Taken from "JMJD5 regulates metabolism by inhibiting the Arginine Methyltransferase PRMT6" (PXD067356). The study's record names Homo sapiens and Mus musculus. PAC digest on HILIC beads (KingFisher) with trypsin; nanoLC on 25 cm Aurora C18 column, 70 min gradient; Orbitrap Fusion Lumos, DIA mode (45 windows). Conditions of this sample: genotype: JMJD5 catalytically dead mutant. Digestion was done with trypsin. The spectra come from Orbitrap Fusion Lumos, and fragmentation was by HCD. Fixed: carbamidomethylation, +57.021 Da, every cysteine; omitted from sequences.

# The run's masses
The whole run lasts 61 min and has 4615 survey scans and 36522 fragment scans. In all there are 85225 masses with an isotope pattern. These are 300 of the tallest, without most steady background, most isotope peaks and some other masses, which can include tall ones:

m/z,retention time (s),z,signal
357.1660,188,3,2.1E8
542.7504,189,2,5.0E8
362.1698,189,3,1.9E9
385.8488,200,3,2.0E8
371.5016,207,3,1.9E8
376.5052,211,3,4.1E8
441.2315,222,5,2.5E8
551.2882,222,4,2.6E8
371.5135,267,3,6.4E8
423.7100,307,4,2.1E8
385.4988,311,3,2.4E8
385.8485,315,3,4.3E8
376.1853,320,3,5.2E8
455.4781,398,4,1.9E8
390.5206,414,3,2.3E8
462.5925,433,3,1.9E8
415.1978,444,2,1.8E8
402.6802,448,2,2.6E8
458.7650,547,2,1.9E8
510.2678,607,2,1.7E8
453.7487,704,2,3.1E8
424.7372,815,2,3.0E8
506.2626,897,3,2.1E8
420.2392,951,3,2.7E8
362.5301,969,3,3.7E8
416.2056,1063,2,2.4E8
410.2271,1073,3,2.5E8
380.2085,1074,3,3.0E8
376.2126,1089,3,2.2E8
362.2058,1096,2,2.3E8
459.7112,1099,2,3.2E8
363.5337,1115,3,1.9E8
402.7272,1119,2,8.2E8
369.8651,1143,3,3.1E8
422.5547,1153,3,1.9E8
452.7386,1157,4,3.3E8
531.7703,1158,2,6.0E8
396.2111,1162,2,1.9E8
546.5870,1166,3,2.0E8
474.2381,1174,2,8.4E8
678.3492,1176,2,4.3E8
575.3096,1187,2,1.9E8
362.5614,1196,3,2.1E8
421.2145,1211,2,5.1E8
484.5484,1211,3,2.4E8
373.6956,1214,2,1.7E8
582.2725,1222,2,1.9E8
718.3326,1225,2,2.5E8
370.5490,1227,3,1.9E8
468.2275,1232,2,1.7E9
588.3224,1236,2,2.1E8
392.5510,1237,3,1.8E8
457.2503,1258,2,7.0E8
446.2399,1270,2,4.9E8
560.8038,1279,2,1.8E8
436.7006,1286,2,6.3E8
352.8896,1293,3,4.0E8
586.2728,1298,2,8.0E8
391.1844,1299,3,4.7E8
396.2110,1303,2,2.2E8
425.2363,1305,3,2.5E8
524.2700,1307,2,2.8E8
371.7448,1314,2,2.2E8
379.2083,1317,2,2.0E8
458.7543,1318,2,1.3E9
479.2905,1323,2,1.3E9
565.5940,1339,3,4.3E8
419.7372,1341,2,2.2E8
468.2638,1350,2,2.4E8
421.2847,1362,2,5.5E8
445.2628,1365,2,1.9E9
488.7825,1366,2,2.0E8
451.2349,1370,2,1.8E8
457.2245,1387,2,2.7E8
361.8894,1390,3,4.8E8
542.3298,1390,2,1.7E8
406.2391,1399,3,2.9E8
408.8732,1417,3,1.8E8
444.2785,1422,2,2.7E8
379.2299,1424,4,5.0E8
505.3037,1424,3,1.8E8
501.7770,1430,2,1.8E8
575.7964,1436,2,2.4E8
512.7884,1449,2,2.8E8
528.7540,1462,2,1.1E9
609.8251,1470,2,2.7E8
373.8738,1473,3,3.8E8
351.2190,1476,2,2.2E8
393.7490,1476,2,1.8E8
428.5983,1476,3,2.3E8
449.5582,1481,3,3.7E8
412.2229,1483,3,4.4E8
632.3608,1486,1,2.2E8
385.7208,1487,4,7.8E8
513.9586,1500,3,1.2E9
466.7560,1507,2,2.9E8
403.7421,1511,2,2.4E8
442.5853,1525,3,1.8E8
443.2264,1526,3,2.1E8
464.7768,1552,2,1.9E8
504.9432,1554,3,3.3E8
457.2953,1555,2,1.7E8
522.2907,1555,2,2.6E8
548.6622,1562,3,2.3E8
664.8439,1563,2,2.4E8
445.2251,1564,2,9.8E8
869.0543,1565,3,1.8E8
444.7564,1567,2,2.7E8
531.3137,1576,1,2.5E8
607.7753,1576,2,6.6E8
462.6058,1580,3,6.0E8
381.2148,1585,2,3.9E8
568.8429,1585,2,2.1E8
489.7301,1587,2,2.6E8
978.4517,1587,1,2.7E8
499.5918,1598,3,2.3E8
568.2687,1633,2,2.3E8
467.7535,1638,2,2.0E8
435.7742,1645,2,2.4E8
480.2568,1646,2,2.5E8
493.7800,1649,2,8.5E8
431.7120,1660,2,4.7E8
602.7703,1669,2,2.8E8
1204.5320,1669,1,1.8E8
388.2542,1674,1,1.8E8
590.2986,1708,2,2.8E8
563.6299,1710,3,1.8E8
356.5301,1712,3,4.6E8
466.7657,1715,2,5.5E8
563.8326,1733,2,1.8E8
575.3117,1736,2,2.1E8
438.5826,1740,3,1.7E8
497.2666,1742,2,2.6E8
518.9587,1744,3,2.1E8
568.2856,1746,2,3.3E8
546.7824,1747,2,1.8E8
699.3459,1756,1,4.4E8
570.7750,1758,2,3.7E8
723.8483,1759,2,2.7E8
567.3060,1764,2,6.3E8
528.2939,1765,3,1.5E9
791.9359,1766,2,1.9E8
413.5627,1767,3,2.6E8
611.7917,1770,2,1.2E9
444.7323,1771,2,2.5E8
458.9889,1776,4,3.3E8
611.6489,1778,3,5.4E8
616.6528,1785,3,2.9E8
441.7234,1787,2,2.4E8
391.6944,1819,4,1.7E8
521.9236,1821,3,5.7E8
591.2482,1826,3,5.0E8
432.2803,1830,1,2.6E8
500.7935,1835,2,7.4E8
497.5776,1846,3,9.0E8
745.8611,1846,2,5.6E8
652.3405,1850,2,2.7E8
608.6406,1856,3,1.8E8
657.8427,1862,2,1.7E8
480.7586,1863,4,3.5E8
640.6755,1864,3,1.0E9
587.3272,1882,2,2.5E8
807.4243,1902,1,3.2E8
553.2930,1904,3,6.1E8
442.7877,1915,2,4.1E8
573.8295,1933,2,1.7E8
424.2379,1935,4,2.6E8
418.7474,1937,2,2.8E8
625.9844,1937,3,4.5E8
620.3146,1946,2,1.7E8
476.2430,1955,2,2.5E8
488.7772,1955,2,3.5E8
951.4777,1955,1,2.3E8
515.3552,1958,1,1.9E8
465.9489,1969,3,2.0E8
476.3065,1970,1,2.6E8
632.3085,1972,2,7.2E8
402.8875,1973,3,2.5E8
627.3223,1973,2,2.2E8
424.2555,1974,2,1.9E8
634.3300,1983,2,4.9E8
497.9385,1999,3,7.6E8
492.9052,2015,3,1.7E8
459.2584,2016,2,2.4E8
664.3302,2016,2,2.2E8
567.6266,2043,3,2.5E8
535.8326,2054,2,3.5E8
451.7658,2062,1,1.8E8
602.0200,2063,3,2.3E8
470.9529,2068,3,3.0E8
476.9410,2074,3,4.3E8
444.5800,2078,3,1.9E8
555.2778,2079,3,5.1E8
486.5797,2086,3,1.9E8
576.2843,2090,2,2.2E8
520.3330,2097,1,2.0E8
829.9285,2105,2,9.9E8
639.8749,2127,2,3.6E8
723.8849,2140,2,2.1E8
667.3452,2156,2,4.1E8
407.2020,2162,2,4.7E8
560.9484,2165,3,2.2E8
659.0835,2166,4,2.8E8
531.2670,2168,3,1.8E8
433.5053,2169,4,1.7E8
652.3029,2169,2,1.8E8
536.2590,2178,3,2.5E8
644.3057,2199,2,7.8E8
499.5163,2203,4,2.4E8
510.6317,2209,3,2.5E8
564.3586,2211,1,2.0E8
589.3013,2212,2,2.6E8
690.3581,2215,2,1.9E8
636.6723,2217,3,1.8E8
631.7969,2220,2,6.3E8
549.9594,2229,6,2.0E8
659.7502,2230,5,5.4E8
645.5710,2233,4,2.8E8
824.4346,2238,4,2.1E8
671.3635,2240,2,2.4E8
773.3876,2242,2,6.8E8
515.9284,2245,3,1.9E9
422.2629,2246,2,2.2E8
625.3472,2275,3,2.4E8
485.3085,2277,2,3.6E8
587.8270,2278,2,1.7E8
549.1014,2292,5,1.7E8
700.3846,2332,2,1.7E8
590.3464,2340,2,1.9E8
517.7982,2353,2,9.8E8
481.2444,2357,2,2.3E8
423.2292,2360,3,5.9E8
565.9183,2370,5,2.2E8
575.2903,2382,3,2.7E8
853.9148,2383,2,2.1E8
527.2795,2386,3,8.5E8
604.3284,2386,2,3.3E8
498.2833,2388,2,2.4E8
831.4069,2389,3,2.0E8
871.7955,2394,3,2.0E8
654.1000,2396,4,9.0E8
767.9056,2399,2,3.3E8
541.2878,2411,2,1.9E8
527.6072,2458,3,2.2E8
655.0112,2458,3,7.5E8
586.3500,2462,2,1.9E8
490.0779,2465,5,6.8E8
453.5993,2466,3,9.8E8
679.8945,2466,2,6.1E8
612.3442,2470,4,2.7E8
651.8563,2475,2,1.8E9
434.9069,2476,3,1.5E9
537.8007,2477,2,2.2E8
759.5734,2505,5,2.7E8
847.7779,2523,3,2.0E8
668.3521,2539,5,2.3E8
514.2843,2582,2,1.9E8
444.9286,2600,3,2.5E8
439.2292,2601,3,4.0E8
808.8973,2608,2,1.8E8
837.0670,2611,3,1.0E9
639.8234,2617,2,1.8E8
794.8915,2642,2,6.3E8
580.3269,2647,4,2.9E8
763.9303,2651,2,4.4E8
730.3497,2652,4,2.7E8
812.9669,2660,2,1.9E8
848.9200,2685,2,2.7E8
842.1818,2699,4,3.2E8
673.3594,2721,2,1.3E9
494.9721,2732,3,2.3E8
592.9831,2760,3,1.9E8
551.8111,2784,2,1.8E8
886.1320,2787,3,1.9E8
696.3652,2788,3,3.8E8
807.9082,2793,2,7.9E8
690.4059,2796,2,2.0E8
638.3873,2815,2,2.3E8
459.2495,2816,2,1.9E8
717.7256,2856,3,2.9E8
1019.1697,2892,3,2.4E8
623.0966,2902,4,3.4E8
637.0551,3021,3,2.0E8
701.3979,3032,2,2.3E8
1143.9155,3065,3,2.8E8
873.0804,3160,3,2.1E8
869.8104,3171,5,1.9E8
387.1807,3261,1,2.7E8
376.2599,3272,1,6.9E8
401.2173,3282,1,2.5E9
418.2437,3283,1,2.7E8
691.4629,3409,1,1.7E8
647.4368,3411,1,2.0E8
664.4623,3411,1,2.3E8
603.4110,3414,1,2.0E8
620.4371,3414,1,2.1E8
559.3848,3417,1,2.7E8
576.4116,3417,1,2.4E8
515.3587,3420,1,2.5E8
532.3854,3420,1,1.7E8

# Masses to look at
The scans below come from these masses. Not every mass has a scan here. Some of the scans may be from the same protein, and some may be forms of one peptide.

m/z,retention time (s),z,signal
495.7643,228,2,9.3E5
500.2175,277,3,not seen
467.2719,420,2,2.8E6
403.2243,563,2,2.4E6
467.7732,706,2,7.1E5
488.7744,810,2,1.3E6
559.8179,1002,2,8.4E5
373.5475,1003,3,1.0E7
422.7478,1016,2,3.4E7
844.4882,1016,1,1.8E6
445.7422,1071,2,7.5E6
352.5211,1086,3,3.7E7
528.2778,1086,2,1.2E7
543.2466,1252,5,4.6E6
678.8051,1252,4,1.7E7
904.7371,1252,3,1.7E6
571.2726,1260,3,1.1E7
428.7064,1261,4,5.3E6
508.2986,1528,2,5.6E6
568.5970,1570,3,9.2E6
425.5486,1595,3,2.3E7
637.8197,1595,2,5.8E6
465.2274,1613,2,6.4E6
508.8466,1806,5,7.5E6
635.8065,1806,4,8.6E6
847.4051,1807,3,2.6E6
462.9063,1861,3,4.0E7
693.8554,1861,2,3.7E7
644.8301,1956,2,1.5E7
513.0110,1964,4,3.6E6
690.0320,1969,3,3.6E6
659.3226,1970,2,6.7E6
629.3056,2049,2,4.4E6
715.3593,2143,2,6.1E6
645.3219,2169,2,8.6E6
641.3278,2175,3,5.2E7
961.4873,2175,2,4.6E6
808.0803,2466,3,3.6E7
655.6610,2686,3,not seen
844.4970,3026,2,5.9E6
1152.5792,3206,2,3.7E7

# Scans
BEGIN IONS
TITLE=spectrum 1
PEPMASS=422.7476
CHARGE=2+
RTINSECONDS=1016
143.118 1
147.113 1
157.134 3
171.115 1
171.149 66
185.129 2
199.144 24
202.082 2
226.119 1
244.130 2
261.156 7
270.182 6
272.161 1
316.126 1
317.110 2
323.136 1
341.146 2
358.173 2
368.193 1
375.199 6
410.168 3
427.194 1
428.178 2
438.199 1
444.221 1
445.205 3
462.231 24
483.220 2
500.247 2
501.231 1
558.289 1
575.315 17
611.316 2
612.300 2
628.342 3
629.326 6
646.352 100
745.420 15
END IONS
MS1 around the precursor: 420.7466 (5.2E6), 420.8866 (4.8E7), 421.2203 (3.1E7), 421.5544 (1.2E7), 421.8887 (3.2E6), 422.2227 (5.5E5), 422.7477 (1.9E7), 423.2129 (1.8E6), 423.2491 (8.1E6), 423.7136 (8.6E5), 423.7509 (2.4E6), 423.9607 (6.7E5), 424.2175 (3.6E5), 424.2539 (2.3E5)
Suggested sequence: VVALSNNK
Estimated confidence: confident
What each peak is:
147.113,y(1)
261.156,y(2)
375.199,y(3)
462.231,y(4)
575.315,y(5)
646.352,y(6)
745.420,y(7)
199.144,b(2)
270.182,b(3)
244.130,y(2)-17
358.173,y(3)-17
444.221,y(4)-18
445.205,y(4)-17
558.289,y(5)-17
628.342,y(6)-18
629.326,y(6)-17
171.149,a(2)
143.118,internal VA-28
157.134,internal AL-28
171.115,internal VA
185.129,internal AL
202.082,internal SN
272.161,internal ALS
316.126,internal SNN

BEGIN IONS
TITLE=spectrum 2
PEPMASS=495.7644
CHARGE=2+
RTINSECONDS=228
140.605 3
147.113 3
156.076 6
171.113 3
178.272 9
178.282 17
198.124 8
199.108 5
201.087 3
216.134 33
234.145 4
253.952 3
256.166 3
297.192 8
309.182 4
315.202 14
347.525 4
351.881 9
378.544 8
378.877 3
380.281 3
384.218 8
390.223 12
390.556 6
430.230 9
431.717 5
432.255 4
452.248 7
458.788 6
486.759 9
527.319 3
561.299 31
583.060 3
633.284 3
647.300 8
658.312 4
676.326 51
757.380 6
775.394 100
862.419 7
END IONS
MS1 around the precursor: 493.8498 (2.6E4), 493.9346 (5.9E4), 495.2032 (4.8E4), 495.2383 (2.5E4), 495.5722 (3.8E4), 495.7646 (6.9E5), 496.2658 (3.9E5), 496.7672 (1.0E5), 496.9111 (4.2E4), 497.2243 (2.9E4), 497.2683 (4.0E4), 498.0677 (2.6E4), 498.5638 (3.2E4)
Suggested sequence: SKVDEREK
Estimated confidence: confident
What each peak is:
147.113,y(1)
432.255,y(3)
561.299,y(4)
676.326,y(5)
775.394,y(6)
452.248,y(7)^2
216.134,b(2)
315.202,b(3)
430.230,b(4)
658.312,y(5)-18
757.380,y(6)-18
198.124,b(2)-18
199.108,b(2)-17
297.192,b(3)-18
486.759,precursor-18^2

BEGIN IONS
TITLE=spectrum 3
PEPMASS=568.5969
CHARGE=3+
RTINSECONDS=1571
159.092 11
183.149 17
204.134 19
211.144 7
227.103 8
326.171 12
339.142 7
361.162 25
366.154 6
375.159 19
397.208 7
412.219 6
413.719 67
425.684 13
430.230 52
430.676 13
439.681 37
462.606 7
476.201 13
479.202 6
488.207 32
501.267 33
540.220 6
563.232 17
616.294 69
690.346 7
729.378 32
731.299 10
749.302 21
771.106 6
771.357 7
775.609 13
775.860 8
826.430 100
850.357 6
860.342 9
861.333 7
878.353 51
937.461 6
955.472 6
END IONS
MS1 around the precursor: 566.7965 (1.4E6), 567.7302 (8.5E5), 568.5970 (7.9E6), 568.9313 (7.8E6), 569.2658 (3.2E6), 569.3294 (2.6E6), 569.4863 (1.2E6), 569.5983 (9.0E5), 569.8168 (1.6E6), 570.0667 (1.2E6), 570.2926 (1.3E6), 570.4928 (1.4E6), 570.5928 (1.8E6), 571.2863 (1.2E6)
Suggested sequence: NSHHSWEPLDAPEGK
Estimated confidence: confident
What each peak is:
204.134,y(2)
430.230,y(4)
501.267,y(5)
616.294,y(6)
729.378,y(7)
826.430,y(8)
413.719,y(8)^2
955.472,y(9)
339.142,b(3)
476.201,b(4)
563.232,b(5)
375.159,b(6)^2
878.353,b(7)
439.681,b(7)^2
488.207,b(8)^2
412.219,y(4)-18
937.461,y(9)-18
731.299,b(6)-18
366.154,b(6)-18^2
860.342,b(7)-18
861.333,b(7)-17
430.676,b(7)-18^2
479.202,b(8)-18^2
850.357,a(7)
183.149,internal PL-28
211.144,internal PL
227.103,internal EP
326.171,internal PLD
397.208,internal PLDA
540.220,internal HSWE
159.092,imm. W

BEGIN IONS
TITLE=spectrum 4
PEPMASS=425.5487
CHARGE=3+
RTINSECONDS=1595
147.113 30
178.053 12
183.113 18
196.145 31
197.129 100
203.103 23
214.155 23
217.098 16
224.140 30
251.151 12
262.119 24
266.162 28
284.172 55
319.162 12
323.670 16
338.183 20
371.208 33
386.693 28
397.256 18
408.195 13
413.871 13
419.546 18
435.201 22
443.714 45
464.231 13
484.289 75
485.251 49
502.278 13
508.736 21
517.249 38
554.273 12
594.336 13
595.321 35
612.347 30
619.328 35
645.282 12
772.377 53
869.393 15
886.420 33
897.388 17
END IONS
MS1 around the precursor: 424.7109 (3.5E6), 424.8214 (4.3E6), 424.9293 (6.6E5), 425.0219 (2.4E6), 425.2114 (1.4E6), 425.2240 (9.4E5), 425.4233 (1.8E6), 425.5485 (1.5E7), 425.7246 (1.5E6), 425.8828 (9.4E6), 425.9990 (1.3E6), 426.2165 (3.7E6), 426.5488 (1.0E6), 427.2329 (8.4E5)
Suggested sequence: QLFNCQSLHK
Estimated confidence: confident
What each peak is:
147.113,y(1)
284.172,y(2)
397.256,y(3)
484.289,y(4)
612.347,y(5)
772.377,y(6)
386.693,y(6)^2
886.420,y(7)
443.714,y(7)^2
517.249,y(8)^2
266.162,y(2)-18
594.336,y(5)-18
595.321,y(5)-17
869.393,y(7)-17
435.201,y(7)-17^2
508.736,y(8)-17^2
224.140,b(2)-18
371.208,b(3)-18
485.251,b(4)-18
645.282,b(5)-18
214.155,a(2)
419.546,precursor-18^3
251.151,internal LH
262.119,internal FN
338.183,internal SLH

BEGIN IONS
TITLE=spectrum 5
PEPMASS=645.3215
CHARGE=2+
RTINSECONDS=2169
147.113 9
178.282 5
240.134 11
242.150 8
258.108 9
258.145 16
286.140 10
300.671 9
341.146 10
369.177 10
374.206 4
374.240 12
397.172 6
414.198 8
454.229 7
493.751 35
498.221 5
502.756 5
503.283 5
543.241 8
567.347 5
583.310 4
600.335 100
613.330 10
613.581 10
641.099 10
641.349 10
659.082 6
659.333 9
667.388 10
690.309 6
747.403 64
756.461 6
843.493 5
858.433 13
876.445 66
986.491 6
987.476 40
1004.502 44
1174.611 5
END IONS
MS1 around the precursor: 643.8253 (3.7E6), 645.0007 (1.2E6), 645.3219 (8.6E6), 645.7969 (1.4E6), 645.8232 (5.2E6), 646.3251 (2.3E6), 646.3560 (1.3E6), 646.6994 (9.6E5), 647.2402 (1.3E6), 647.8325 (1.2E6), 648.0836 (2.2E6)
Suggested sequence: N[Deamidated]GIQEFPENIK
Estimated confidence: confident
What each peak is:
147.113,y(1)
374.240,y(3)
503.283,y(4)
600.335,y(5)
300.671,y(5)^2
747.403,y(6)
374.206,y(6)^2
876.445,y(7)
1004.502,y(8)
502.756,y(8)^2
1174.611,y(10)
286.140,b(3)
414.198,b(4)
543.241,b(5)
690.309,b(6)
583.310,y(5)-17
858.433,y(7)-18
986.491,y(8)-18
987.476,y(8)-17
493.751,y(8)-18^2
397.172,b(4)-17
258.145,a(3)
242.150,internal IQ
258.108,internal QE
341.146,internal PEN
454.229,internal PENI

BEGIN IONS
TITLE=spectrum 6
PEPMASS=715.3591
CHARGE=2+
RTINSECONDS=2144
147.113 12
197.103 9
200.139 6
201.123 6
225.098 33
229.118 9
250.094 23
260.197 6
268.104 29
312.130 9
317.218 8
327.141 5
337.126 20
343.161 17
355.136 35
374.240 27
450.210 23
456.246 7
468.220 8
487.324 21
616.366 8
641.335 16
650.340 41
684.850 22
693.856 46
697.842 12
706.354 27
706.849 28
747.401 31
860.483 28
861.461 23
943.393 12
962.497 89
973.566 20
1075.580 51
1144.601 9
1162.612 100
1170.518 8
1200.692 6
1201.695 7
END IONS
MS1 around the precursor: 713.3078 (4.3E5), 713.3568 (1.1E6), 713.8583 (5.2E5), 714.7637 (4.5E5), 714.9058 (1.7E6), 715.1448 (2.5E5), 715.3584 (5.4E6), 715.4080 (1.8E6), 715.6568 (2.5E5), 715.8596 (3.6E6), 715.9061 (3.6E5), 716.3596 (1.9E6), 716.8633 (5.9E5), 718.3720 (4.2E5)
Suggested sequence: [Carbamyl]-SHSITNMEIGGLK
Estimated confidence: fairly confident
What each peak is:
147.113,y(1)
260.197,y(2)
317.218,y(3)
374.240,y(4)
487.324,y(5)
616.366,y(6)
747.401,y(7)
962.497,y(9)
1075.580,y(10)
1162.612,y(11)
650.340,y(12)^2
268.104,b(2)
355.136,b(3)
468.220,b(4)
943.393,b(8)
1170.518,b(11)
1144.601,y(11)-18
641.335,y(12)-18^2
250.094,b(2)-18
337.126,b(3)-18
450.210,b(4)-18
327.141,a(3)
706.354,precursor-18^2
706.849,precursor-17^2
197.103,internal HS-28
201.123,internal SI
225.098,internal HS

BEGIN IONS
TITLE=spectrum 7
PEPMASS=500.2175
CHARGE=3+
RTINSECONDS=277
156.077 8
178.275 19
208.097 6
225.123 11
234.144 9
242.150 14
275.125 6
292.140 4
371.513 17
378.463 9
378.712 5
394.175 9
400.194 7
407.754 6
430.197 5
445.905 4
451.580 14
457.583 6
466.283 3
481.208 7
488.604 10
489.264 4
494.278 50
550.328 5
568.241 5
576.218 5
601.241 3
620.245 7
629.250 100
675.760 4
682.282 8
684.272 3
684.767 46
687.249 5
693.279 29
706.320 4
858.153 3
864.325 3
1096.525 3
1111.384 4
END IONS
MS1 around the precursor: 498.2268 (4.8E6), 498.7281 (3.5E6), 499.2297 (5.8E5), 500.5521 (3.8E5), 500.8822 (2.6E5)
Suggested sequence: LQGSRCDNSSCSK
Estimated confidence: confident
What each peak is:
234.144,y(2)
394.175,y(3)
481.208,y(4)
568.241,y(5)
682.282,y(6)
629.250,y(11)^2
693.279,y(12)^2
242.150,b(2)
620.245,y(11)-18^2
684.272,y(12)-18^2
684.767,y(12)-17^2
225.123,b(2)-17

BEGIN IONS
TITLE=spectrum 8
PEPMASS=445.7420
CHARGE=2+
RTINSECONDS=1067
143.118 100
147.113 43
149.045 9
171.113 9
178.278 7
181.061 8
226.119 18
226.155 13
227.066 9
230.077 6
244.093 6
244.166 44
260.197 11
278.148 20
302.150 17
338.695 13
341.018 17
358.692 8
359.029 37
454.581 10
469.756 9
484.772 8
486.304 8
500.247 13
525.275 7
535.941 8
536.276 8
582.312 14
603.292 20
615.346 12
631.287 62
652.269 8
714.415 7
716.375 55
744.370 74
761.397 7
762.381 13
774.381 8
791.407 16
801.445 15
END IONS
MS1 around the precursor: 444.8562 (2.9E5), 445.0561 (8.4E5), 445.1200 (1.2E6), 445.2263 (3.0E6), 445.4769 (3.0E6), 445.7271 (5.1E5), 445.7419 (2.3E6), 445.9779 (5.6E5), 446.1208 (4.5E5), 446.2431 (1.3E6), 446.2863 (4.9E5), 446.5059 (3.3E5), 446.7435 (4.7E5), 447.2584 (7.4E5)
Suggested sequence: VDREMLK
Estimated confidence: confident
What each peak is:
147.113,y(1)
260.197,y(2)
338.695,y(5)^2
791.407,y(6)
500.247,b(4)
631.287,b(5)
744.370,b(6)
774.381,y(6)-17
603.292,a(5)
716.375,a(6)
Apparently also in the isolation window: GIQDNSPQHSVENKPK [z=4] - b(2) 171.113, y(2) 244.166, y(4) 486.304, y(5) 615.346, y(6) 714.415, y(7) 801.445

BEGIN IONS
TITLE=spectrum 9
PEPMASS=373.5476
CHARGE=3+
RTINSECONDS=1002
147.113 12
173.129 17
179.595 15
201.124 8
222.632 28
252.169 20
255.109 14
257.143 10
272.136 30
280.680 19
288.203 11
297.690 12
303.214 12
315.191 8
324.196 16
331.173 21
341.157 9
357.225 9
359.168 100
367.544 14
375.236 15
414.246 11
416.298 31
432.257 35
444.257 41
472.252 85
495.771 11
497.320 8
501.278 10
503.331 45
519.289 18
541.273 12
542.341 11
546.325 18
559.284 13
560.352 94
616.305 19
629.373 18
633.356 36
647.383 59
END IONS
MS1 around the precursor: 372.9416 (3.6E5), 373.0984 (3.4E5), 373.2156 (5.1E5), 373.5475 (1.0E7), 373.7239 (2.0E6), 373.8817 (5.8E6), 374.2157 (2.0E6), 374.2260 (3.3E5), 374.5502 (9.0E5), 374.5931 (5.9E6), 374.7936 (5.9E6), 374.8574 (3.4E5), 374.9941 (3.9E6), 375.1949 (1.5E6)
Suggested sequence: DRSLSGSLRK
Estimated confidence: confident
What each peak is:
147.113,y(1)
303.214,y(2)
416.298,y(3)
503.331,y(4)
252.169,y(4)^2
560.352,y(5)
280.680,y(5)^2
647.383,y(6)
324.196,y(6)^2
272.136,b(2)
359.168,b(3)
472.252,b(4)
559.284,b(5)
616.305,b(6)
542.341,y(5)-18
629.373,y(6)-18
315.191,y(6)-18^2
255.109,b(2)-17
341.157,b(3)-18
541.273,b(5)-18
331.173,a(3)
444.257,a(4)
367.544,precursor-18^3
173.129,internal SL-28
201.124,internal SL
357.225,internal RSL
414.246,internal GSLR

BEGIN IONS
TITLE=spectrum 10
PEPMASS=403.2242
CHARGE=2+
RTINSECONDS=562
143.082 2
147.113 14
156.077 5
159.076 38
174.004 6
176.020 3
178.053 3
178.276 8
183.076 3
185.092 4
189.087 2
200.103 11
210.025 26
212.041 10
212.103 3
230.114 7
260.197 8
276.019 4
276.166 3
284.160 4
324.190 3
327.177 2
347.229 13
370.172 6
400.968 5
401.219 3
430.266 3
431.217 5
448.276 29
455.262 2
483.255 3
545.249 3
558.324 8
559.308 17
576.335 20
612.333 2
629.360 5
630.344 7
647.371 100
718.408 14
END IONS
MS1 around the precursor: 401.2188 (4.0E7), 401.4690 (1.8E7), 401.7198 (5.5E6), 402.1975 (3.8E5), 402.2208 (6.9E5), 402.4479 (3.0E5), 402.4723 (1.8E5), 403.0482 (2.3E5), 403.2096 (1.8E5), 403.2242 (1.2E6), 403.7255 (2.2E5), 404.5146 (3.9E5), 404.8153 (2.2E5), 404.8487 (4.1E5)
Suggested sequence: SAAQTSLK
Estimated confidence: confident
What each peak is:
147.113,y(1)
260.197,y(2)
347.229,y(3)
448.276,y(4)
576.335,y(5)
647.371,y(6)
324.190,y(6)^2
718.408,y(7)
159.076,b(2)
230.114,b(3)
430.266,y(4)-18
558.324,y(5)-18
559.308,y(5)-17
629.360,y(6)-18
630.344,y(6)-17
212.103,b(3)-18
143.082,internal AA
189.087,internal TS
200.103,internal AQ

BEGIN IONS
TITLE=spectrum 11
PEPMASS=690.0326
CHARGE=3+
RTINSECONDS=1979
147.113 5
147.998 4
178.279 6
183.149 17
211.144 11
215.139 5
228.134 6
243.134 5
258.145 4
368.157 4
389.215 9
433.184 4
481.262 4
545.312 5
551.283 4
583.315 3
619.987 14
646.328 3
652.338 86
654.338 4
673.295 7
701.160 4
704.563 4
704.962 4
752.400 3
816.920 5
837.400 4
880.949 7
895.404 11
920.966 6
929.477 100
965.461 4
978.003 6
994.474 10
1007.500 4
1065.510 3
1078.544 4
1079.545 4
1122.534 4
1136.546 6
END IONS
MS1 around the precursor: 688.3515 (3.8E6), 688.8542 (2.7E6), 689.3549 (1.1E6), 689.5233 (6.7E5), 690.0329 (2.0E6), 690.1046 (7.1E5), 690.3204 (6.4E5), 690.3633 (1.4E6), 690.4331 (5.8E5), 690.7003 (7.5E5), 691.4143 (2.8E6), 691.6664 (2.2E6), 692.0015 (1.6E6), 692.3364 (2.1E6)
Suggested sequence: LPPQEGRGIAQEQLFQEK
Estimated confidence: fairly confident
What each peak is:
147.113,y(1)
551.283,y(4)
752.400,y(13)^2
816.920,y(14)^2
880.949,y(15)^2
929.477,y(16)^2
619.987,y(16)^3
978.003,y(17)^2
652.338,y(17)^3
211.144,b(2)
258.145,y(2)-18
920.966,y(16)-17^2
183.149,a(2)

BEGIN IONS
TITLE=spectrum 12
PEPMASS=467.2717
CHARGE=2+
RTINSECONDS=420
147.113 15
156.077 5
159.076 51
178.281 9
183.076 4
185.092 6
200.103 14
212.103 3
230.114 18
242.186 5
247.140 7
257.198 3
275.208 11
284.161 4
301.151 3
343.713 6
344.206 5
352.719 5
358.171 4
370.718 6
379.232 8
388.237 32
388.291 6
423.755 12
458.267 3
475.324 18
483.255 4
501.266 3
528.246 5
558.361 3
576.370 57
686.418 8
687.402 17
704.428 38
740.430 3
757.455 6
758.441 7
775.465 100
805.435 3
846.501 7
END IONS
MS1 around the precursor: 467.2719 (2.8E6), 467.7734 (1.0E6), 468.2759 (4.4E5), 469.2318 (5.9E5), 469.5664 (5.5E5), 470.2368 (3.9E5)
Compared with scan 10, the neutral mass is about 128.10 Da heavier. The peaks in common include scan 10's b(2), b(3) and y(1). Shifted by that mass: that scan's y(2) to 388.291 (y(3) here), y(3) to 475.324 (y(4) here), y(4) to 576.370 (y(5) here), y(5) to 704.428 (y(6) here), y(6) to 775.465 (y(7) here).
Suggested sequence: SAAQTSLKK
Estimated confidence: confident
What each peak is:
147.113,y(1)
275.208,y(2)
388.291,y(3)
475.324,y(4)
576.370,y(5)
704.428,y(6)
352.719,y(6)^2
775.465,y(7)
388.237,y(7)^2
846.501,y(8)
423.755,y(8)^2
159.076,b(2)
230.114,b(3)
358.171,b(4)
257.198,y(2)-18
558.361,y(5)-18
686.418,y(6)-18
687.402,y(6)-17
343.713,y(6)-18^2
344.206,y(6)-17^2
757.455,y(7)-18
758.441,y(7)-17
379.232,y(7)-18^2
212.103,b(3)-18
528.246,b(6)-18
458.267,precursor-18^2
200.103,internal AQ
242.186,internal LK
301.151,internal AQT

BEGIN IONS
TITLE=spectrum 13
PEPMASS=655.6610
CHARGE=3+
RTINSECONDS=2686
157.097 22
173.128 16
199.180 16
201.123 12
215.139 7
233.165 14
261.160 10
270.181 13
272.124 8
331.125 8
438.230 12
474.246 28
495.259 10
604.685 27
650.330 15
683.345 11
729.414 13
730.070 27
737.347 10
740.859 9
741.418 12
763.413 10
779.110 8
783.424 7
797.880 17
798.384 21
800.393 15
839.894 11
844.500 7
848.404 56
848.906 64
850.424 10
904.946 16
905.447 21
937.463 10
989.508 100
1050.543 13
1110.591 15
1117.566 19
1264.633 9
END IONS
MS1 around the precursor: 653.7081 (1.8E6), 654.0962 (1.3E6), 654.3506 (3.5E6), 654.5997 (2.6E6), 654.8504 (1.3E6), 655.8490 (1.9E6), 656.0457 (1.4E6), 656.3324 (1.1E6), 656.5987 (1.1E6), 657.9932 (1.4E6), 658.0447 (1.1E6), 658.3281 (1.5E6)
Suggested sequence: [Carbamyl]-LITNDTFQPEIMERSK
Estimated confidence: fairly confident
What each peak is:
650.330,y(5)
763.413,y(6)
989.508,y(8)
495.259,y(8)^2
1117.566,y(9)
1264.633,y(10)
683.345,y(11)^2
740.859,y(12)^2
797.880,y(13)^2
904.946,y(15)^2
157.097,b(1)
270.181,b(2)
839.894,y(14)-17^2
215.139,internal IT
331.125,internal TND
798.384,y(13)^2 iso1
905.447,y(15)^2 iso1

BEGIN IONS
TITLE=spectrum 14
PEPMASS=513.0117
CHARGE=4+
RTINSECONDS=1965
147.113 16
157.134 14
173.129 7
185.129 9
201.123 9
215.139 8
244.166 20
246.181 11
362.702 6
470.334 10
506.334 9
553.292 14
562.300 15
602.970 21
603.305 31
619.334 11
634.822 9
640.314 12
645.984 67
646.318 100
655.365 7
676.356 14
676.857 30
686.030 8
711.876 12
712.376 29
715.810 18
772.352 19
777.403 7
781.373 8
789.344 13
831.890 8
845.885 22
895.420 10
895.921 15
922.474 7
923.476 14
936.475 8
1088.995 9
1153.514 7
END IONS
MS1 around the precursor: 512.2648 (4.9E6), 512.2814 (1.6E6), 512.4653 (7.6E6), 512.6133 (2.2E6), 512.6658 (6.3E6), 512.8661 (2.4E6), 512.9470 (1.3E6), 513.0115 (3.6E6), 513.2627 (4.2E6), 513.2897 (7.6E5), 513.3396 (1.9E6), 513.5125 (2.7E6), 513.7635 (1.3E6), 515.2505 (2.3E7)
Suggested sequence: IETRGTRYQYCDFLVK
Estimated confidence: confident
What each peak is:
147.113,y(1)
246.181,y(2)
506.334,y(4)
602.970,y(14)^3
645.984,y(15)^3
553.292,b(9)^2
634.822,b(10)^2
772.352,b(12)^2
845.885,b(13)^2
215.139,a(2)
603.305,y(14)^3 iso1
646.318,y(15)^3 iso1

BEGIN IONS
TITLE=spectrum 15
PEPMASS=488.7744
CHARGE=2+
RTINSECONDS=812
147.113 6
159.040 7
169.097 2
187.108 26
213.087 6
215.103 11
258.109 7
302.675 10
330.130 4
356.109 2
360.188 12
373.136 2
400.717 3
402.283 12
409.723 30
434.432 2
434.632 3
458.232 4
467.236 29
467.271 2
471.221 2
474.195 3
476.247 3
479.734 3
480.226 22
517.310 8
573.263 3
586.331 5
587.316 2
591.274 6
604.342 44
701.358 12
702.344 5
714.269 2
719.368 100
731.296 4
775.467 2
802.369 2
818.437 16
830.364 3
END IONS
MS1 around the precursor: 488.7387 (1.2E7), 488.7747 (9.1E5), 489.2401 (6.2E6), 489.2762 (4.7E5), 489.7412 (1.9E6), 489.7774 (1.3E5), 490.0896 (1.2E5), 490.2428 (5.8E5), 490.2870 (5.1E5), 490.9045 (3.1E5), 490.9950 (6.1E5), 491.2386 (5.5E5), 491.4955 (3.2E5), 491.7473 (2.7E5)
Suggested sequence: [Carbamyl]-SAAQTSLKK
Estimated confidence: doubtful
What each peak is:
147.113,y(1)
775.467,y(7)
702.344,b(7)

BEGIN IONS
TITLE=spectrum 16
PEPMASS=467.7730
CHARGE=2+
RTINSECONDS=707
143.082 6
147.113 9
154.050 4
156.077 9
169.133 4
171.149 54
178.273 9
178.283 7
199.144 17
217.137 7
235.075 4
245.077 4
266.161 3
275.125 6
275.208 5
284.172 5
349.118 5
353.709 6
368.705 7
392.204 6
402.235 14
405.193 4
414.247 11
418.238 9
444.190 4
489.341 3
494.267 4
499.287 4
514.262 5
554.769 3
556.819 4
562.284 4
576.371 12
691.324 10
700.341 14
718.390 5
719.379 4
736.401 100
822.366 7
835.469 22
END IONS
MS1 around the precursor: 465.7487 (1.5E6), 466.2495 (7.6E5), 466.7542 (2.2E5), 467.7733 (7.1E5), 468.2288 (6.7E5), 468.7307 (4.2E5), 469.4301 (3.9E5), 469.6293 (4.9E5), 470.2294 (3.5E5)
Suggested sequence: VVCSTLKK
Estimated confidence: confident
What each peak is:
147.113,y(1)
275.208,y(2)
489.341,y(4)
576.371,y(5)
736.401,y(6)
368.705,y(6)^2
835.469,y(7)
418.238,y(7)^2
199.144,b(2)
718.390,y(6)-18
719.379,y(6)-17
171.149,a(2)
349.118,internal CST

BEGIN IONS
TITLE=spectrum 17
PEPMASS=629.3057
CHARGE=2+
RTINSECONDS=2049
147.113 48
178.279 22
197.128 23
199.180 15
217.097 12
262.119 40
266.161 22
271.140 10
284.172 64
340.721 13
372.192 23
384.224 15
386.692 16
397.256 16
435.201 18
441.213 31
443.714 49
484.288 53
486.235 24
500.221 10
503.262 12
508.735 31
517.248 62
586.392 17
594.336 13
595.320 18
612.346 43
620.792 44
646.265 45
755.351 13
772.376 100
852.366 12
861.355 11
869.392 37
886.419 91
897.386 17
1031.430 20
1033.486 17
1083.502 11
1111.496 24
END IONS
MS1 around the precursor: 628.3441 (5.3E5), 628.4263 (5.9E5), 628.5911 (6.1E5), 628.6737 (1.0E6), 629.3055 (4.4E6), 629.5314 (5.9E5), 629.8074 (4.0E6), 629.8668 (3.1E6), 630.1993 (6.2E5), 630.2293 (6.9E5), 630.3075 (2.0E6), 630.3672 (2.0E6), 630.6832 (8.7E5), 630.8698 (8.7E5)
Compared with scan 4, this peptide measures about 17.03 Da lighter. Recurring here: that scan's y(3), y(4), y(5), y(6), y(6)^2, y(7), y(7)^2 and y(8)^2.
Suggested sequence: [Gln->pyro-Glu]-QLFNCQSLHK
Estimated confidence: confident
What each peak is:
147.113,y(1)
284.172,y(2)
397.256,y(3)
484.288,y(4)
612.346,y(5)
772.376,y(6)
386.692,y(6)^2
886.419,y(7)
443.714,y(7)^2
1033.486,y(8)
517.248,y(8)^2
372.192,b(3)
486.235,b(4)
646.265,b(5)
861.355,b(7)
1111.496,b(9)
266.161,y(2)-18
594.336,y(5)-18
595.320,y(5)-17
755.351,y(6)-17
869.392,y(7)-17
435.201,y(7)-17^2
508.735,y(8)-17^2
197.128,a(2)
1083.502,a(9)
620.792,precursor-17^2
262.119,internal FN

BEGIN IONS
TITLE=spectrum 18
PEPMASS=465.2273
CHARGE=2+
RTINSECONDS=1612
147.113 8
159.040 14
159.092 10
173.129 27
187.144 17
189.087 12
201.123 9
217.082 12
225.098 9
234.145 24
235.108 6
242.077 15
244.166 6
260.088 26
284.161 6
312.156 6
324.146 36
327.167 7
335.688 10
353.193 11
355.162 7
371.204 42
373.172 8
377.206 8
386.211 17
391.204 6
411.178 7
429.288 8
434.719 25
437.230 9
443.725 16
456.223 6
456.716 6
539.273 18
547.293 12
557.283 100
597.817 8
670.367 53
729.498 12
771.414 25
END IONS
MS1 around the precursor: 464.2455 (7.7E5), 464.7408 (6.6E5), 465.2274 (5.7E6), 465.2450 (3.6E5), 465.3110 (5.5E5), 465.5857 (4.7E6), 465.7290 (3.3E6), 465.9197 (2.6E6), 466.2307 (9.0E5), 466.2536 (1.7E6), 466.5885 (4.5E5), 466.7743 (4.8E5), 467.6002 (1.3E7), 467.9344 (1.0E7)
Suggested sequence: [Carbamyl]-DTLWHSK
Estimated confidence: fairly confident
What each peak is:
147.113,y(1)
234.145,y(2)
371.204,y(3)
557.283,y(4)
670.367,y(5)
335.688,y(5)^2
771.414,y(6)
386.211,y(6)^2
159.040,b(1)
260.088,b(2)
373.172,b(3)
353.193,y(3)-18
539.273,y(4)-18
377.206,y(6)-18^2
242.077,b(2)-18
355.162,b(3)-18
456.223,precursor-18^2
456.716,precursor-17^2
225.098,internal HS
324.146,internal WH
411.178,internal WHS
437.230,internal LWH
159.092,imm. W

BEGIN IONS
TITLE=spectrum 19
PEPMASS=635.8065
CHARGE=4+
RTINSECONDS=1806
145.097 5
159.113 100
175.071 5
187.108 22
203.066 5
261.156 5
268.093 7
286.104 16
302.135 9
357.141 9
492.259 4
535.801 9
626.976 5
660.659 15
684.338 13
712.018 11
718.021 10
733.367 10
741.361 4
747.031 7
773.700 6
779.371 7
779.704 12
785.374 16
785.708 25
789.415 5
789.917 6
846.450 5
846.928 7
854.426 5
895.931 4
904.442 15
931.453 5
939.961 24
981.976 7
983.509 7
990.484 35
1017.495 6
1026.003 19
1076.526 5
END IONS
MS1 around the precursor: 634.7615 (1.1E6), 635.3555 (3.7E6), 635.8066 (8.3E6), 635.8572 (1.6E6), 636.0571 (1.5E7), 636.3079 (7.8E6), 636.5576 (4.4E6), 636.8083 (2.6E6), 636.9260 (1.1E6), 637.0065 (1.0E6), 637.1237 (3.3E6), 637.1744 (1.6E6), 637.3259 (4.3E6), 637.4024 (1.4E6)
Suggested sequence: SVDSTATADDTHKLDHINMNLNK
Estimated confidence: confident
What each peak is:
261.156,y(2)
733.367,y(6)
846.450,y(7)
983.509,y(8)
492.259,y(8)^2
789.415,y(13)^2
846.928,y(14)^2
939.961,y(16)^2
626.976,y(16)^3
990.484,y(17)^2
660.659,y(17)^3
1026.003,y(18)^2
684.338,y(18)^3
1076.526,y(19)^2
718.021,y(19)^3
747.031,y(20)^3
785.374,y(21)^3
187.108,b(2)
302.135,b(3)
931.453,y(16)-17^2
981.976,y(17)-17^2
1017.495,y(18)-17^2
159.113,a(2)
175.071,internal DS-28
203.066,internal DS
785.708,y(21)^3 iso1
789.917,y(13)^2 iso1

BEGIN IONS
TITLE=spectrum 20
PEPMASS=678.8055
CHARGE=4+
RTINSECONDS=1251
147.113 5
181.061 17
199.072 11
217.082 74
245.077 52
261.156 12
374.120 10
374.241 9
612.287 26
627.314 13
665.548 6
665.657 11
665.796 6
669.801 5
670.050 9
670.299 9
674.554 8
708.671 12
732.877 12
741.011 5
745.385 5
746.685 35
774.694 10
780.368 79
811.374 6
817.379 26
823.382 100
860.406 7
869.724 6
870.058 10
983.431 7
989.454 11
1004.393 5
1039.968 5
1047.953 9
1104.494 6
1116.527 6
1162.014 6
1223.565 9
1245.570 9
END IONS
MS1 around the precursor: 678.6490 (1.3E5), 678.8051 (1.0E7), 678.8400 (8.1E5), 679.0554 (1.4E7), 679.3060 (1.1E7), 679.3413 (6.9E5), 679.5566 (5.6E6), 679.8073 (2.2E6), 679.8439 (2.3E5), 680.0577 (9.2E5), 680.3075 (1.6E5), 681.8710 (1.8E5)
Suggested sequence: DEETNEDSGRDLKPHEDQQDINK
Estimated confidence: confident
What each peak is:
147.113,y(1)
261.156,y(2)
374.241,y(3)
745.385,y(6)
860.406,y(7)
989.454,y(8)
1223.565,y(10)
612.287,y(10)^2
732.877,y(12)^2
627.314,y(16)^3
665.657,y(17)^3
708.671,y(18)^3
746.685,y(19)^3
780.368,y(20)^3
823.382,y(21)^3
245.077,b(2)
374.120,b(3)
217.082,a(2)
674.554,precursor-17^4

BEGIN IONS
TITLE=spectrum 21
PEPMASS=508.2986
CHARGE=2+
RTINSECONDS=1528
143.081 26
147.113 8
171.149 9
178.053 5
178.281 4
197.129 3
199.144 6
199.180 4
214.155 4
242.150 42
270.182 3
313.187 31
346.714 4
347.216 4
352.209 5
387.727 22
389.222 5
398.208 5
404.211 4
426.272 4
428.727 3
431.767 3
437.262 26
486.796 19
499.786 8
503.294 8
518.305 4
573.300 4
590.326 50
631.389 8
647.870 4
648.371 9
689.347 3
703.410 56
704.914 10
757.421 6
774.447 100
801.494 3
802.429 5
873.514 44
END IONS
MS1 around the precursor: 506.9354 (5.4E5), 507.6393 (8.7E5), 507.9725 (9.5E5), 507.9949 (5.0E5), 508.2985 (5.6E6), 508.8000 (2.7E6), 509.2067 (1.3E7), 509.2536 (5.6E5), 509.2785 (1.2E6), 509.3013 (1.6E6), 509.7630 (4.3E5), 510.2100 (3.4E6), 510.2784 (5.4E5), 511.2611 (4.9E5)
Suggested sequence: [Carbamyl]-VVALSNNKK
Estimated confidence: fairly confident
What each peak is:
147.113,y(1)
503.294,y(4)
590.326,y(5)
703.410,y(6)
352.209,y(6)^2
774.447,y(7)
387.727,y(7)^2
873.514,y(8)
437.262,y(8)^2
143.081,b(1)
242.150,b(2)
313.187,b(3)
426.272,b(4)
573.300,y(5)-17
757.421,y(7)-17
214.155,a(2)
499.786,precursor-17^2

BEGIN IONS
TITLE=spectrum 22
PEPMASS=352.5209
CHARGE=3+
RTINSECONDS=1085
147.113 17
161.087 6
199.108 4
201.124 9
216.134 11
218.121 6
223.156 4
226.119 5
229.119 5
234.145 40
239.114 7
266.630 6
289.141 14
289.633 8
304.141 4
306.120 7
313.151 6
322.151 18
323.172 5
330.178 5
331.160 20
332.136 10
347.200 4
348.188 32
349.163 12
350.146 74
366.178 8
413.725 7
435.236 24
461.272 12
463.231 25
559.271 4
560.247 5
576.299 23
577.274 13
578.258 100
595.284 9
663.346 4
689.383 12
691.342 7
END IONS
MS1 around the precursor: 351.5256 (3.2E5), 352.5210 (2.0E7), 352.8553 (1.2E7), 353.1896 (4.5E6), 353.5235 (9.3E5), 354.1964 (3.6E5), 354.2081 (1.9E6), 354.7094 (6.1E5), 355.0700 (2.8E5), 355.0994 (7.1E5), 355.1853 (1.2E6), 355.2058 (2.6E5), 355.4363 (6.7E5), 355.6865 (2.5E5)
Suggested sequence: QTHIDINSK
Estimated confidence: confident
What each peak is:
147.113,y(1)
234.145,y(2)
348.188,y(3)
461.272,y(4)
576.299,y(5)
689.383,y(6)
413.725,y(7)^2
595.284,b(5)
216.134,y(2)-18
330.178,y(3)-18
331.160,y(3)-17
559.271,y(5)-17
349.163,b(3)-18
350.146,b(3)-17
463.231,b(4)-17
577.274,b(5)-18
578.258,b(5)-17
289.141,b(5)-18^2
289.633,b(5)-17^2
691.342,b(6)-17
201.124,internal ID-28
229.119,internal ID
239.114,internal TH
366.178,internal HID

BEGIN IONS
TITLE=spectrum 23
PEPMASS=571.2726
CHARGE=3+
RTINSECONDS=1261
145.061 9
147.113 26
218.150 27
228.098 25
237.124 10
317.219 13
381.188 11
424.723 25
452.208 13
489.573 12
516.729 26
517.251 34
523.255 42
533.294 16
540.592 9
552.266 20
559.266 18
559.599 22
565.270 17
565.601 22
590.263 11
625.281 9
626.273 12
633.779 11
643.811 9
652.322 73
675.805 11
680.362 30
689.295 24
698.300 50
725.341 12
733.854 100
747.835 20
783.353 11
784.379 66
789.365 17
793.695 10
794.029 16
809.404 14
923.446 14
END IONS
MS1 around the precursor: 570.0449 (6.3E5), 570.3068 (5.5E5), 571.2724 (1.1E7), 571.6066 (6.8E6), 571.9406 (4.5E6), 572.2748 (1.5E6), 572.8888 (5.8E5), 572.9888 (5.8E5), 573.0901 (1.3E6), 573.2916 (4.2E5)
Suggested sequence: GSTYSRHNEFSEVAK
Estimated confidence: confident
What each peak is:
147.113,y(1)
218.150,y(2)
317.219,y(3)
533.294,y(5)
680.362,y(6)
809.404,y(7)
923.446,y(8)
652.322,y(11)^2
733.854,y(12)^2
489.573,y(12)^3
784.379,y(13)^2
523.255,y(13)^3
552.266,y(14)^3
145.061,b(2)
789.365,b(7)
452.208,b(8)^2
516.729,b(9)^2
590.263,b(10)^2
633.779,b(11)^2
698.300,b(12)^2
747.835,b(13)^2
783.353,b(14)^2
643.811,y(11)-17^2
725.341,y(12)-17^2
228.098,b(3)-18
689.295,b(12)-18^2
565.270,precursor-18^3
565.601,precursor-17^3

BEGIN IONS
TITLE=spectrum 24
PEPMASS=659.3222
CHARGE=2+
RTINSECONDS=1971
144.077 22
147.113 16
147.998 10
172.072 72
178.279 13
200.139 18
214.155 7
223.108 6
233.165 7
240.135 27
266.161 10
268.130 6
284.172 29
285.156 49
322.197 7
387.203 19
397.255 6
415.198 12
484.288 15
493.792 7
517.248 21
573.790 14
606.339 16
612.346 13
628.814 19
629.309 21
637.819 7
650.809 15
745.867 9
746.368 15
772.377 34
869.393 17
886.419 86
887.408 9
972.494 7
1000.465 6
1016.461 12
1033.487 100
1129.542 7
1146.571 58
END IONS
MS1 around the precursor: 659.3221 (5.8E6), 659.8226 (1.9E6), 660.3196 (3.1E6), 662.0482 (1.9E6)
Against scan 4, the neutral mass is about 43.01 Da heavier. Shared peaks include scan 4's y(1), y(2), y(3), y(4), y(5), y(6), y(7) and y(8)^2.
Suggested sequence: [Carbamyl]-QLFNCQSLHK
Estimated confidence: fairly confident
What each peak is:
147.113,y(1)
284.172,y(2)
397.255,y(3)
484.288,y(4)
612.346,y(5)
772.377,y(6)
886.419,y(7)
1033.487,y(8)
517.248,y(8)^2
1146.571,y(9)
573.790,y(9)^2
172.072,b(1)
285.156,b(2)
266.161,y(2)-18
869.393,y(7)-17
1129.542,y(9)-17
268.130,b(2)-17
415.198,b(3)-17
1016.461,b(8)-18
144.077,a(1)
650.809,precursor-17^2

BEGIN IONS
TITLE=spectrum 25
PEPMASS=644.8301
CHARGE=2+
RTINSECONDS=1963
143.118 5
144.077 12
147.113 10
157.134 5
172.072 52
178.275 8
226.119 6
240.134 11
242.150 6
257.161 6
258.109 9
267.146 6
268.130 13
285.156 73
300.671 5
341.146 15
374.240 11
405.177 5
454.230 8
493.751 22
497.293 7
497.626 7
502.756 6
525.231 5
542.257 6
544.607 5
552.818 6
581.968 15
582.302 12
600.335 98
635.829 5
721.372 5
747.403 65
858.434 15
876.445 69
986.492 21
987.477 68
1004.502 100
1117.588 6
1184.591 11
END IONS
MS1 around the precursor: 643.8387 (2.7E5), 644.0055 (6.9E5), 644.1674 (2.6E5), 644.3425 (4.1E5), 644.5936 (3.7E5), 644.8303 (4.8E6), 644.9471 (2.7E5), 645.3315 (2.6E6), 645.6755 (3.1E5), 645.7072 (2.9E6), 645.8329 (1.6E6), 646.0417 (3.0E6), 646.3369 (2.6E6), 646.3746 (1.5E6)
Against scan 5, the neutral mass is about 0.98 Da lighter. Shared peaks include scan 5's y(1), y(3), y(5), y(5)^2, y(6), y(7), y(8) and y(8)^2. Moved by the same mass: scan 5's b(3) to 285.156, b(5) to 542.257.
Suggested sequence: NGIQEFPENIK
Estimated confidence: confident
What each peak is:
147.113,y(1)
374.240,y(3)
600.335,y(5)
300.671,y(5)^2
747.403,y(6)
876.445,y(7)
1004.502,y(8)
502.756,y(8)^2
1117.588,y(9)
172.072,b(2)
285.156,b(3)
542.257,b(5)
858.434,y(7)-18
986.492,y(8)-18
987.477,y(8)-17
493.751,y(8)-18^2
267.146,b(3)-18
268.130,b(3)-17
525.231,b(5)-17
144.077,a(2)
257.161,a(3)
635.829,precursor-18^2
242.150,internal IQ
258.109,internal QE
341.146,internal PEN
405.177,internal QEF
454.230,internal PENI

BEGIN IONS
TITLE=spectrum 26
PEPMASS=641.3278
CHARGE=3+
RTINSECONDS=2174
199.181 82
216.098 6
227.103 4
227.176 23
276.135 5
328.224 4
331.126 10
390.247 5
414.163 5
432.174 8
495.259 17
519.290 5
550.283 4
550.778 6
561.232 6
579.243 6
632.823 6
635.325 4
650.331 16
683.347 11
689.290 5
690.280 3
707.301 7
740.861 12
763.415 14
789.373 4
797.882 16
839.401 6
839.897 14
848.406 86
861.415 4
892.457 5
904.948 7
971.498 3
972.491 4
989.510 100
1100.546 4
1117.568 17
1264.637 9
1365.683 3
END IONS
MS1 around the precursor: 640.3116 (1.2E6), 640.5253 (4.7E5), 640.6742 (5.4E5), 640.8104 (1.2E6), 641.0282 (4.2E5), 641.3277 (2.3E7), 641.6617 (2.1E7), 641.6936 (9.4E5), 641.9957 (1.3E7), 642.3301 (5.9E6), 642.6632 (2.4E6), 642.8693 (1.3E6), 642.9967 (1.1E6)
Relative to scan 13, the neutral mass is about 43.00 Da lighter. The peaks in common include that scan's y(8), y(8)^2, y(9), y(10), y(11)^2, y(12)^2, y(13)^2 and y(15)^2. Shifted by that mass: scan 13's b(2) to 227.176.
Suggested sequence: LITNDTFQPEIMERSK
Estimated confidence: confident
What each peak is:
390.247,y(3)
519.290,y(4)
650.331,y(5)
763.415,y(6)
892.457,y(7)
989.510,y(8)
495.259,y(8)^2
1117.568,y(9)
1264.637,y(10)
632.823,y(10)^2
1365.683,y(11)
683.347,y(11)^2
740.861,y(12)^2
797.882,y(13)^2
848.406,y(14)^2
904.948,y(15)^2
227.176,b(2)
328.224,b(3)
971.498,y(8)-18
972.491,y(8)-17
1100.546,y(9)-17
550.283,y(9)-18^2
550.778,y(9)-17^2
789.373,y(13)-17^2
839.401,y(14)-18^2
839.897,y(14)-17^2
199.181,a(2)
635.325,precursor-18^3
216.098,internal TN
227.103,internal PE
276.135,internal FQ
331.126,internal TND
432.174,internal TNDT

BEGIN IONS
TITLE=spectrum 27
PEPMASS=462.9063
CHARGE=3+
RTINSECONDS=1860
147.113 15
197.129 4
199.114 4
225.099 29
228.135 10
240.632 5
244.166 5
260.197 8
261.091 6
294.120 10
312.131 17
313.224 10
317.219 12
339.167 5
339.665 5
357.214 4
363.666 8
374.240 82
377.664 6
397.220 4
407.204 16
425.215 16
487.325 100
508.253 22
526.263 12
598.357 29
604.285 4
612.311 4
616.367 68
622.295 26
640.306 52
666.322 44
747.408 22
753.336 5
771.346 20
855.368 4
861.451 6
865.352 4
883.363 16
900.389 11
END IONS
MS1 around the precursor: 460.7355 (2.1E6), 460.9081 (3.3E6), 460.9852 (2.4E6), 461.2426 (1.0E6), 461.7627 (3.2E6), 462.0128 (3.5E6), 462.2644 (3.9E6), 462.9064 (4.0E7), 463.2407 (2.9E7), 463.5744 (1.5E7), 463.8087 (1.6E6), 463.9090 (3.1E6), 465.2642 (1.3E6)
Against scan 6, this peptide measures about 43.01 Da lighter. The peaks in common include scan 6's y(1), y(2), y(3), y(4), y(5), y(6) and y(7). Moved by the same mass: scan 6's b(2) to 225.099, b(3) to 312.131, b(4) to 425.215, b(8) to 900.389.
Suggested sequence: SHSITNMEIGGLK
Estimated confidence: confident
What each peak is:
147.113,y(1)
260.197,y(2)
317.219,y(3)
374.240,y(4)
487.325,y(5)
244.166,y(5)^2
616.367,y(6)
747.408,y(7)
861.451,y(8)
225.099,b(2)
312.131,b(3)
425.215,b(4)
526.263,b(5)
640.306,b(6)
771.346,b(7)
900.389,b(8)
357.214,y(4)-17
598.357,y(6)-18
294.120,b(3)-18
407.204,b(4)-18
508.253,b(5)-18
622.295,b(6)-18
753.336,b(7)-18
377.664,b(7)-17^2
883.363,b(8)-17
397.220,a(4)
612.311,a(6)
228.135,internal IGG
261.091,internal ME

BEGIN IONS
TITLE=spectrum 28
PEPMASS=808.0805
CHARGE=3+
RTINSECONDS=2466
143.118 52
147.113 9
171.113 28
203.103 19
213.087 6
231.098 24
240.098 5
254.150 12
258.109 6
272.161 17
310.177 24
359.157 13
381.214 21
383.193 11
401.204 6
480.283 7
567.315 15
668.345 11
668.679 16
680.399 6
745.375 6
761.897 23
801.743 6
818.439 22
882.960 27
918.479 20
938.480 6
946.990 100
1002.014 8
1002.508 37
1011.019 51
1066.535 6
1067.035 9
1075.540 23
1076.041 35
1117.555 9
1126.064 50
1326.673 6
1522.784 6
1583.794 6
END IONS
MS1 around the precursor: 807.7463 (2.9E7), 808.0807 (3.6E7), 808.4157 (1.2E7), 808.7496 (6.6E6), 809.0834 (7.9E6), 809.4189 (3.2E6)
Suggested sequence: none found
Several fragments fit a peptide of similar m/z: AVTEQGAELSNEERNLLSVAYK [z=3] - y(1) 147.113, b(2) 171.113, b(3) 272.161, y(2) 310.177, y(3) 381.214, b(4) 401.204, y(4) 480.283, y(5) 567.315, y(6) 680.399, y(13) 1522.784

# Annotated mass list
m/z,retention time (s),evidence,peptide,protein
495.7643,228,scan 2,SKVDEREK,ERBIN
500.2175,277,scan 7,LQGSRCDNSSCSK,USP54
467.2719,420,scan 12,SAAQTSLKK,FBXO5
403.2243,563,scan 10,SAAQTSLK,FBXO5
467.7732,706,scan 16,VVCSTLKK,FBXO5
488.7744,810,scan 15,[Carbamyl]-SAAQTSLKK (only a guess),"FBXO5, if the peptide is right"
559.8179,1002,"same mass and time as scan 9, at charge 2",DRSLSGSLRK,USP54
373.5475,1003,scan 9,DRSLSGSLRK,USP54
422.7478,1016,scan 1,VVALSNNK,ERBIN
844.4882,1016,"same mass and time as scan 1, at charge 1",VVALSNNK,ERBIN
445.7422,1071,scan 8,VDREMLK,FBXO5
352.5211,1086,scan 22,QTHIDINSK,ERBIN
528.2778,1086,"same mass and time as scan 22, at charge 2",QTHIDINSK,ERBIN
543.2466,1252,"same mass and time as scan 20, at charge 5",DEETNEDSGRDLKPHEDQQDINK,ERBIN
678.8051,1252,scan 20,DEETNEDSGRDLKPHEDQQDINK,ERBIN
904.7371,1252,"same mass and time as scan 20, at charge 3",DEETNEDSGRDLKPHEDQQDINK,ERBIN
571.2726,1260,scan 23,GSTYSRHNEFSEVAK,FBXO5
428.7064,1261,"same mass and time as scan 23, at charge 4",GSTYSRHNEFSEVAK,FBXO5
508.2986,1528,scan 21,[Carbamyl]-VVALSNNKK,ERBIN
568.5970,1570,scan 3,NSHHSWEPLDAPEGK,USP54
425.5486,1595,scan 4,QLFNCQSLHK,ERBIN
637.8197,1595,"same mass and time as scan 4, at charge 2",QLFNCQSLHK,ERBIN
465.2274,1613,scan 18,[Carbamyl]-DTLWHSK,ERBIN
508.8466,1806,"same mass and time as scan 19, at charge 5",SVDSTATADDTHKLDHINMNLNK,ERBIN
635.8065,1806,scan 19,SVDSTATADDTHKLDHINMNLNK,ERBIN
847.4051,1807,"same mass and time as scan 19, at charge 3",SVDSTATADDTHKLDHINMNLNK,ERBIN
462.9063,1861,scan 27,SHSITNMEIGGLK,ERBIN
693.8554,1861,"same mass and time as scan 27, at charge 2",SHSITNMEIGGLK,ERBIN
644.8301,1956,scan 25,NGIQEFPENIK,ERBIN
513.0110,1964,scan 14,IETRGTRYQYCDFLVK,MED20
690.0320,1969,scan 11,LPPQEGRGIAQEQLFQEK,USP54
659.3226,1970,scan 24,[Carbamyl]-QLFNCQSLHK,ERBIN
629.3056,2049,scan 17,[Gln->pyro-Glu]-QLFNCQSLHK,ERBIN
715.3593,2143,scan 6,[Carbamyl]-SHSITNMEIGGLK,ERBIN
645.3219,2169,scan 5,N[Deamidated]GIQEFPENIK,ERBIN
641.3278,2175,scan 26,LITNDTFQPEIMERSK,ERBIN
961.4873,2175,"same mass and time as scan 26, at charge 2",LITNDTFQPEIMERSK,ERBIN
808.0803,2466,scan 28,unlabelled,-
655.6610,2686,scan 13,[Carbamyl]-LITNDTFQPEIMERSK,ERBIN
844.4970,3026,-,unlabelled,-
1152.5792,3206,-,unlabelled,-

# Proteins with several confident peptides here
- Scans 1, 2, 4, 5, 6, 13, 17, 18, 19, 20, 21, 22, 24, 25, 26 and 27: 11 peptides of Erbin (ERBIN, Q96RT1). These scans cover residues 64-73, 102-112, 507-529, 544-551, 626-634, 686-694, 747-785, 870-882 and 989-995 of its 1412 residues.
- Scans 3, 7, 9 and 11: 4 peptides of Ubiquitin carboxyl-terminal hydrolase 54 (USP54, Q70EL1). These scans cover residues 984-1029 and 1152-1161 of its 1684 residues.
- Scans 8, 10, 12, 16 and 23: 5 peptides of F-box only protein 5 (FBXO5, Q9UKT4). These scans cover residues 200-207, 215-221, 331-339 and 353-367 of its 447 residues. Scan 15 may belong here too.